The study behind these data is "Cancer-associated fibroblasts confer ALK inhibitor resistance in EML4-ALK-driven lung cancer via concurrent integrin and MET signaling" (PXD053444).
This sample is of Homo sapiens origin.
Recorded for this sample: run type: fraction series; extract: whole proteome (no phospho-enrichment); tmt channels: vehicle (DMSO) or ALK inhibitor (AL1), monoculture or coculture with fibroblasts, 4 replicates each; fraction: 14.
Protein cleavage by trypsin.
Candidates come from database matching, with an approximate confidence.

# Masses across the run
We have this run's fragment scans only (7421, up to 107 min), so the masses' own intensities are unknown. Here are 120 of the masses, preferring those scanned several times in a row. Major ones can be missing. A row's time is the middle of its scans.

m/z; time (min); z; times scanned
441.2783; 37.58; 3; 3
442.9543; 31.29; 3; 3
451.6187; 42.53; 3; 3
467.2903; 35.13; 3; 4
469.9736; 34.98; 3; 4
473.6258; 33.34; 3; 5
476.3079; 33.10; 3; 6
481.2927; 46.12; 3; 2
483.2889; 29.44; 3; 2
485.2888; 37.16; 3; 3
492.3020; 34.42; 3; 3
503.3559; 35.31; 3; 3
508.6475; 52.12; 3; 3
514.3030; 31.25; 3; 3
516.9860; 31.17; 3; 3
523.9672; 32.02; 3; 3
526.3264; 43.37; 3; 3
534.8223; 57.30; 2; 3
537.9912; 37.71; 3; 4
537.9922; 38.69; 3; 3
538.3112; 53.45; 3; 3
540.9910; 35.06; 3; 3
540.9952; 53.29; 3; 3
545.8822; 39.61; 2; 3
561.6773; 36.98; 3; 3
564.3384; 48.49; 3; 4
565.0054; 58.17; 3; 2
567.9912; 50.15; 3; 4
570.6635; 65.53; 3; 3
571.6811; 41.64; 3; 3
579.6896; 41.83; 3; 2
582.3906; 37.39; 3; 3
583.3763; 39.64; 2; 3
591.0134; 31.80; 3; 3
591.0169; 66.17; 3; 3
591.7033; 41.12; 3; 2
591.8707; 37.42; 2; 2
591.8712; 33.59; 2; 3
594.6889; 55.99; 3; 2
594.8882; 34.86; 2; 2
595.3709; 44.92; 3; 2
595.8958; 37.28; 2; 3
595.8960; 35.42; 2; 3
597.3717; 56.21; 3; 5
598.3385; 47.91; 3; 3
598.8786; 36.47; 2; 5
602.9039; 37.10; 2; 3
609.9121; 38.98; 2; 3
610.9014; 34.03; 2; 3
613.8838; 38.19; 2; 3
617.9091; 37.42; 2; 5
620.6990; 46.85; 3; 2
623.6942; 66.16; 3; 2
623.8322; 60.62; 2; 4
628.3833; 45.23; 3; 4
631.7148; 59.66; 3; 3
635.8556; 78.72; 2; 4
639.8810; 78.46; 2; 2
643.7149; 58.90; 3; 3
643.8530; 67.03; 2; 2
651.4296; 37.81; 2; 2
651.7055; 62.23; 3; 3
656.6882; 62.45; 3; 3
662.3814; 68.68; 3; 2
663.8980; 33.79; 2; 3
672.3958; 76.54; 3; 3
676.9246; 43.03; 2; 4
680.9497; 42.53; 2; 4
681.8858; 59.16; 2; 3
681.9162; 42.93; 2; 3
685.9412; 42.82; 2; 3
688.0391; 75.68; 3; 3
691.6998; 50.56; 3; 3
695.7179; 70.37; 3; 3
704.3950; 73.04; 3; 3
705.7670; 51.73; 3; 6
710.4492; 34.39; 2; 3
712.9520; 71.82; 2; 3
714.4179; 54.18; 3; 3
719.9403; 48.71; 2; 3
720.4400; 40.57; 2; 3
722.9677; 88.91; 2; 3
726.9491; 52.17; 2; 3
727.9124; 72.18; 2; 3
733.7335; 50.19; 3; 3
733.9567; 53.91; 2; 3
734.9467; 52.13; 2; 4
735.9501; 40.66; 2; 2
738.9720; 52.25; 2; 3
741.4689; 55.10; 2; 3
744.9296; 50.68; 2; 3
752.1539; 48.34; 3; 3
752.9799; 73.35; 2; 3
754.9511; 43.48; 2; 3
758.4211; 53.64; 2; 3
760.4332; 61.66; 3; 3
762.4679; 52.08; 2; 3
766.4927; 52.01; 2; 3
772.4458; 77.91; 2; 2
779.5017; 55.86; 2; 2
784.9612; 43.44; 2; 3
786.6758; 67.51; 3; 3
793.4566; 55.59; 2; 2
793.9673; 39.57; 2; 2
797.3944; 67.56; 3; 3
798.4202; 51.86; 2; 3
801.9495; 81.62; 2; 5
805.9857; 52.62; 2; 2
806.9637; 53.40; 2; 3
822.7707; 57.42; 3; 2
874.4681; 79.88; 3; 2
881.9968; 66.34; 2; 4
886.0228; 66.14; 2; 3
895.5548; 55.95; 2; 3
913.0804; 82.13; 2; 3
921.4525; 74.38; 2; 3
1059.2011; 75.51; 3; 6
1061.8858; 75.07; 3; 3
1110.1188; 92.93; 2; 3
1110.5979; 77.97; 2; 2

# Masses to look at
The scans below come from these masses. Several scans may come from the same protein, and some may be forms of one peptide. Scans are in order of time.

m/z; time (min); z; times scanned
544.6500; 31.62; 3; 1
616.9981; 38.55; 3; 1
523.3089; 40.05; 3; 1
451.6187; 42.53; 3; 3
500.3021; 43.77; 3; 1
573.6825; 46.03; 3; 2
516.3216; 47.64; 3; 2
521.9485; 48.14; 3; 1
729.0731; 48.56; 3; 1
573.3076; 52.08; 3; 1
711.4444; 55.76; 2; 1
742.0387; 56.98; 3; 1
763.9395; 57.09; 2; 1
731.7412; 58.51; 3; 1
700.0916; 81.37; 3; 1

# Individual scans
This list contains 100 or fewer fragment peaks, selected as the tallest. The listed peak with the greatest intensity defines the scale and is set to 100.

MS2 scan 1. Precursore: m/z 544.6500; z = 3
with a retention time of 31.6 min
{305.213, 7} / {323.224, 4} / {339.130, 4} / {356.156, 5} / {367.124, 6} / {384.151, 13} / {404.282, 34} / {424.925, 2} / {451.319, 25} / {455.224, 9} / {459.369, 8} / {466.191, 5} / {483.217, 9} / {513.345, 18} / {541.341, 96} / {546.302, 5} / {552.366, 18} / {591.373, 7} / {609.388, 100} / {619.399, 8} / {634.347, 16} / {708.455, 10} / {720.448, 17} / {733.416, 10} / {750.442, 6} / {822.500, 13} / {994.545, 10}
Putative peptide: (tmtpro)-VHPGDNVGTK(tmtpro), confident
Ions assigned: y3+ 609.388, b2+ 541.341, b1+ 404.282, y1+ 451.319, a2+ 513.345, y2+ 552.366, int PGDN 384.151, y5+ 822.500, y4+ 708.455, y7+ 994.545, int PGDNV 483.217, whole tag 305.213, y3-H2O+ 591.373, y8++ 546.302

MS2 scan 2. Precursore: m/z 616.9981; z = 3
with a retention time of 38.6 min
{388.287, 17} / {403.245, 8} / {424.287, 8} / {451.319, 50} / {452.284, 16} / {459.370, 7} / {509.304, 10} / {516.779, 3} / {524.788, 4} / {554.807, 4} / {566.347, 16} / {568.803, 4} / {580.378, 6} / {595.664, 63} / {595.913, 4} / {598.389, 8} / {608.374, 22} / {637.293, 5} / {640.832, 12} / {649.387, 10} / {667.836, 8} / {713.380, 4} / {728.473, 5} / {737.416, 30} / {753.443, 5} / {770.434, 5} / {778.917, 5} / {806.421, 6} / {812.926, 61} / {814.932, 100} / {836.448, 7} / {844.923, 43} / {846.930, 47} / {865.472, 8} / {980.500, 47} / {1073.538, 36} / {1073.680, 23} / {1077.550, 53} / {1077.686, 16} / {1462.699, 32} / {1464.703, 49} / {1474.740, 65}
Putative peptide: (tmtpro)-FGVEQDRM(ox)DK(tmtpro), confident
Ions assigned: precursor-CH4SO+++ 595.664, y1+ 451.319, b6+ 980.500, b4+ 737.416, b3+ 608.374, b1+ 452.284, y2+ 566.347, b2+ 509.304, y3-CH4SO+ 649.387, a1+ 424.287, b5+ 865.472, a3+ 580.378, y3+ 713.380, b7++ 568.803

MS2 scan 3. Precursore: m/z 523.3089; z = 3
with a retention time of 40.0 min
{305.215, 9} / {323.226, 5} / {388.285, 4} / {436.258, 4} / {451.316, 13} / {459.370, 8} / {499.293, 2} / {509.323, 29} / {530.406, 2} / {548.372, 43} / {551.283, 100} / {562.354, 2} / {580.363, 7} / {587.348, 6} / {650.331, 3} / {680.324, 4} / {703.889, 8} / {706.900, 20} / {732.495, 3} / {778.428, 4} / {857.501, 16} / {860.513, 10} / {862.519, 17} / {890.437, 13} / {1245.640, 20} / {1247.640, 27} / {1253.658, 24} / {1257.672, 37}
Putative peptide: (tmtpro)-MDERALPK(tmtpro), confident
Ions assigned: b2+ 551.283, y2+ 548.372, y6++ 509.323, b5-NH3+ 890.437, y1+ 451.316, whole tag 305.215, b1+ 436.258, b3+ 680.324, y4+ 732.495

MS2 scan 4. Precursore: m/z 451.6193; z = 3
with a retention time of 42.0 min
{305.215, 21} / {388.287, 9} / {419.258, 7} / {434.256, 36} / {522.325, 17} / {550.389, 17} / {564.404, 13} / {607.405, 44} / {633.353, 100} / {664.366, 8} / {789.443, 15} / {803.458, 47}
Putative peptide: (tmtpro)-EAQLGVK(tmtpro), fairly confident
Ions assigned: b3+ 633.353, b5+ 803.458, y3+ 607.405, b1+ 434.256, whole tag 305.215, y2+ 550.389

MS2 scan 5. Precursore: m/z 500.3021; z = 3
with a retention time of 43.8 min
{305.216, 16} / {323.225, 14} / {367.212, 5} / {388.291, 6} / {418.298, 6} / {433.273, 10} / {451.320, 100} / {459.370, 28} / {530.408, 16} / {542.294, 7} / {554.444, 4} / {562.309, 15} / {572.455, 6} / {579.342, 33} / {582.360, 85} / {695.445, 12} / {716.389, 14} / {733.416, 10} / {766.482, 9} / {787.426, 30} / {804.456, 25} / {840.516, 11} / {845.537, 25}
Putative peptide: (tmtpro)-QQATAIMK(tmtpro), confident
Ions assigned: y1+ 451.320, y2+ 582.360, b5-NH3+ 787.426, b5+ 804.456, whole tag 305.216, b4-NH3+ 716.389, y3+ 695.445, b1+ 433.273, b4+ 733.416, y4+ 766.482

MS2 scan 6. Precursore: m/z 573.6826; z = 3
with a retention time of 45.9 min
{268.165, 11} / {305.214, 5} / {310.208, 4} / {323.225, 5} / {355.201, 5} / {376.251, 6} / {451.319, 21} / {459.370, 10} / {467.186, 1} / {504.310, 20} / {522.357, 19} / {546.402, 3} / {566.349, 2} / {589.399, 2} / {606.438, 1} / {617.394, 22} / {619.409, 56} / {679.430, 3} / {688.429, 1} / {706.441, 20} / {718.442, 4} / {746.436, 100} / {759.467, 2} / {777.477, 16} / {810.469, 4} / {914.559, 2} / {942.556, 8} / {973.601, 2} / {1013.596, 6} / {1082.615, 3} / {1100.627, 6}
Putative peptide: (tmtpro)-AQLEPVASPAK(tmtpro), confident
Ions assigned: b4+ 746.436, y3+ 619.409, b3+ 617.394, y1+ 451.319, y4+ 706.441, b2+ 504.310, y2+ 522.357, y5+ 777.477, int PVA 268.165, b6+ 942.556, b1+ 376.251, b8+ 1100.627, b7+ 1013.596, whole tag 305.214, a4+ 718.442, y3++ 310.208, b8-H2O+ 1082.615, y7+ 973.601, a6+ 914.559, y5-H2O+ 759.467, a3+ 589.399, y4-H2O+ 688.429

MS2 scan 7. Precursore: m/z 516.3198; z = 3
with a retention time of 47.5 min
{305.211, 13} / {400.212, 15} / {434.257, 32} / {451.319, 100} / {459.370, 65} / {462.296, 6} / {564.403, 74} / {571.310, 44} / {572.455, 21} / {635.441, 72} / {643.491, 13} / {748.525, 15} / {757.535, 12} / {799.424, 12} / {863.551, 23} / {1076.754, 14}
Putative peptide: (tmtpro)-EHLDIAIK(tmtpro), confident
Ions assigned: y1+ 451.319, y2+ 564.403, y3+ 635.441, b2+ 571.310, b1+ 434.257, y5+ 863.551, y4+ 748.525, b4++ 400.212, b4+ 799.424

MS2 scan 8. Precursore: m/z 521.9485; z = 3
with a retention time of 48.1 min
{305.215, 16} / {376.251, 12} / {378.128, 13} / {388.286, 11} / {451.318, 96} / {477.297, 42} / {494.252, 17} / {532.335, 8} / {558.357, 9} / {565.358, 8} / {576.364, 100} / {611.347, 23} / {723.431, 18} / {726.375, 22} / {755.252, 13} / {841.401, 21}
Putative peptide: (tmtpro)-ATVFDDC(cam)K(tmtpro), confident
Ions assigned: b3+ 576.364, y1+ 451.318, b2+ 477.297, y2+ 611.347, y3+ 726.375, y4+ 841.401, b4+ 723.431, whole tag 305.215, int FDD 378.128, b1+ 376.251, b3-H2O+ 558.357

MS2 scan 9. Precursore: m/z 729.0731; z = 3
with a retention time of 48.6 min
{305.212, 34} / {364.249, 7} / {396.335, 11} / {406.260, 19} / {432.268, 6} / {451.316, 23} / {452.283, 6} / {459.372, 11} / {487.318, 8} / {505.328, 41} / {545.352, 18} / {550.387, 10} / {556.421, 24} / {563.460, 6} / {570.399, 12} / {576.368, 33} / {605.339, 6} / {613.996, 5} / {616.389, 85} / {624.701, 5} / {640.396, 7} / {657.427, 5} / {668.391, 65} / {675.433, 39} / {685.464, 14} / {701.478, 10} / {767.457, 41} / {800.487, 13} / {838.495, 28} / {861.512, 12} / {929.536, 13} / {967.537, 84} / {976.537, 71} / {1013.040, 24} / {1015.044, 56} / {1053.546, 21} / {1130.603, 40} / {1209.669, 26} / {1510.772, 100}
Putative peptide: (tmtpro)-TVAVWDSETGERVK(tmtpro), confident
Ions assigned: y10+ 1510.772, b6+ 976.537, b2+ 505.328, b4+ 675.433, whole tag 305.212, b3+ 576.368, y8+ 1209.669, y1+ 451.316, b1+ 406.260, b5+ 861.512, y2+ 550.387, b2-H2O+ 487.318, y8++ 605.339, b4-H2O+ 657.427

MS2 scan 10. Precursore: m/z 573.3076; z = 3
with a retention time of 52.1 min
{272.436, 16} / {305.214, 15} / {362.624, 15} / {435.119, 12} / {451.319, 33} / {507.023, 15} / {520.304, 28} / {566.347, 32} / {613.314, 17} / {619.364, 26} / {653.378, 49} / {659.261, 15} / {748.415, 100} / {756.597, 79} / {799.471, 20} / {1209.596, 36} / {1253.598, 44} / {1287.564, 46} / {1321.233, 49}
Putative peptide: (tmtpro)-SQVEWMSDK(tmtpro), confident
Ions assigned: b4+ 748.415, y3+ 653.378, y1+ 451.319, y2+ 566.347, b2+ 520.304, whole tag 305.214

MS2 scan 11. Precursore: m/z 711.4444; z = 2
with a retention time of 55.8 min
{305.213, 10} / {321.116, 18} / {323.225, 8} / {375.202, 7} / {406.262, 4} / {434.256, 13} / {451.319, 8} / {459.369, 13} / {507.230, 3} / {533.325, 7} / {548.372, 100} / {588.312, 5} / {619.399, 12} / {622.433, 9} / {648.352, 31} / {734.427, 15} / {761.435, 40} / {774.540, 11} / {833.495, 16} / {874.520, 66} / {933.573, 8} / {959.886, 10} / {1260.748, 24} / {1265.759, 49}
Putative peptide: (tmtpro)-EVDLIPK(tmtpro), confident
Ions assigned: y2+ 548.372, b5+ 874.520, b4+ 761.435, b3+ 648.352, b1+ 434.256, y4+ 774.540, whole tag 305.213, y1+ 451.319, b2+ 533.325, a1+ 406.262

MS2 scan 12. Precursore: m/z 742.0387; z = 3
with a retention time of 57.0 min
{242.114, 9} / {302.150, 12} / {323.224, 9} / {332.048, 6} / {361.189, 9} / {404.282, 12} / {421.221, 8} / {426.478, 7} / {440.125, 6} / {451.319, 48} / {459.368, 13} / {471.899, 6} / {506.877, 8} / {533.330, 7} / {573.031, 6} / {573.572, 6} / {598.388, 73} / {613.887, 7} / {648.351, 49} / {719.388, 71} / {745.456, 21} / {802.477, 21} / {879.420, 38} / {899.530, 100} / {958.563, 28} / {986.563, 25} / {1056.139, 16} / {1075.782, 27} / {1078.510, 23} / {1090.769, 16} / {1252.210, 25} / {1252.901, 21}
Putative peptide: (tmtpro)-VEDAC(cam)QAC(cam)SPGFFK(tmtpro), confident
Ions assigned: y5+ 899.530, y2+ 598.388, b4+ 719.388, b3+ 648.351, y1+ 451.319, b5+ 879.420, y6+ 986.563, b7+ 1078.510, y4+ 802.477, y3+ 745.456, b1+ 404.282, int PGF 302.150, int SPG 242.114, b2+ 533.330

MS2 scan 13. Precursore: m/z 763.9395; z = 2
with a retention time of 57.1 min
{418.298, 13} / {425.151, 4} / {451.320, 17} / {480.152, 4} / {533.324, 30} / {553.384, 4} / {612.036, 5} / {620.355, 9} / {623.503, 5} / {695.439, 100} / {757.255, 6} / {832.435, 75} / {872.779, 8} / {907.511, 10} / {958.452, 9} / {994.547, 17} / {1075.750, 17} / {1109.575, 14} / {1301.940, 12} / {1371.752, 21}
Putative peptide: (tmtpro)-LDSPDPFK(tmtpro), confident
Ions assigned: y3+ 695.439, b5+ 832.435, b2+ 533.324, y1+ 451.320, y6+ 994.547, y7+ 1109.575, b1+ 418.298, y5+ 907.511, b3+ 620.355

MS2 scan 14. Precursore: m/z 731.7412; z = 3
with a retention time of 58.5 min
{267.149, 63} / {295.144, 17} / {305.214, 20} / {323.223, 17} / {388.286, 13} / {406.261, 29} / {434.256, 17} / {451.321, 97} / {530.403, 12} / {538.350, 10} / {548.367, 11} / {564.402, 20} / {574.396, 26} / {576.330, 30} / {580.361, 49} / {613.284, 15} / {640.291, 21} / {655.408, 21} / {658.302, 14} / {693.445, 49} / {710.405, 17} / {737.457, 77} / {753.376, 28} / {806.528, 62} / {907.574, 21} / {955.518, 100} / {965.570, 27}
Putative peptide: (tmtpro)-ESYSALM(ox)RELELK(tmtpro), confident
Ions assigned: y1+ 451.321, y4+ 806.528, y3+ 693.445, a1+ 406.261, b4-H2O+ 753.376, y2+ 564.402, whole tag 305.214, precursor-CH4SO+++ 710.405, b1+ 434.256

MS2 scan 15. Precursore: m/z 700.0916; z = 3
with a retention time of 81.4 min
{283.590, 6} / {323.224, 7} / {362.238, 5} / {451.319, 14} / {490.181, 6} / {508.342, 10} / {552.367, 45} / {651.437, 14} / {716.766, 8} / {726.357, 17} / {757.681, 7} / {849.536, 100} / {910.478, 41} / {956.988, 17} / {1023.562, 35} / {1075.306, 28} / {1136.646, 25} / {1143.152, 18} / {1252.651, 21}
Putative peptide: (tmtpro)-FC(cam)NLALLLPTVTK(tmtpro), confident
Ions assigned: y5+ 849.536, y2+ 552.367, b5+ 910.478, b6+ 1023.562, b7+ 1136.646, b3+ 726.357, y1+ 451.319, y3+ 651.437

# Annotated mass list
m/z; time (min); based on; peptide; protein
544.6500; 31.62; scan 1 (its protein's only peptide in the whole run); (tmtpro)-VHPGDNVGTK(tmtpro); EPG5 (rests on one peptide)
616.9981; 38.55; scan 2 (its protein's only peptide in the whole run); (tmtpro)-FGVEQDRM(ox)DK(tmtpro); CTTN (rests on one peptide)
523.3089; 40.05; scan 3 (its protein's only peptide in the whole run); (tmtpro)-MDERALPK(tmtpro); HNRNPM (rests on one peptide)
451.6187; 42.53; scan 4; (tmtpro)-EAQLGVK(tmtpro); WASHC2A (or a close relative)
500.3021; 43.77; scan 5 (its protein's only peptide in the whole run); (tmtpro)-QQATAIMK(tmtpro); MYOZ2 (rests on one peptide)
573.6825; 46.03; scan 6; (tmtpro)-AQLEPVASPAK(tmtpro); PLEC
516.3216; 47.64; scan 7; (tmtpro)-EHLDIAIK(tmtpro); RMDN2
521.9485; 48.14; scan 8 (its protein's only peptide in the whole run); (tmtpro)-ATVFDDC(cam)K(tmtpro); STXBP3 (rests on one peptide)
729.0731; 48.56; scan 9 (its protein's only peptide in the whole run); (tmtpro)-TVAVWDSETGERVK(tmtpro); SNRNP40 (rests on one peptide)
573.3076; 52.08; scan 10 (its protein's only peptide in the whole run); (tmtpro)-SQVEWMSDK(tmtpro); CPSF2 (rests on one peptide)
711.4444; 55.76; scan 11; (tmtpro)-EVDLIPK(tmtpro); WASHC2A (or a close relative)
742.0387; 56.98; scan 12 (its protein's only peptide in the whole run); (tmtpro)-VEDAC(cam)QAC(cam)SPGFFK(tmtpro); EPHA2 (rests on one peptide)
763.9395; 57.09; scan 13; (tmtpro)-LDSPDPFK(tmtpro); EPS15
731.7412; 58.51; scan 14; (tmtpro)-ESYSALM(ox)RELELK(tmtpro); PLEC
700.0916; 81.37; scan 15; (tmtpro)-FC(cam)NLALLLPTVTK(tmtpro); RMDN2

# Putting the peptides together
- Scans 4 and 11: 2 peptides of WASH complex subunit 2A (WASHC2A, Q641Q2). These scans cover residues 126-132 and 734-740 of its 1341 residues. Each could also come from a close relative.
- Scans 6 and 14: 2 peptides of Plectin (PLEC, Q15149). These scans cover residues 793-805 and 1428-1438 of its 4684 residues.
- Scans 7 and 15: 2 peptides of Regulator of microtubule dynamics protein 2 (RMDN2, Q96LZ7). These scans cover residues 290-297 and 380-392 of its 410 residues.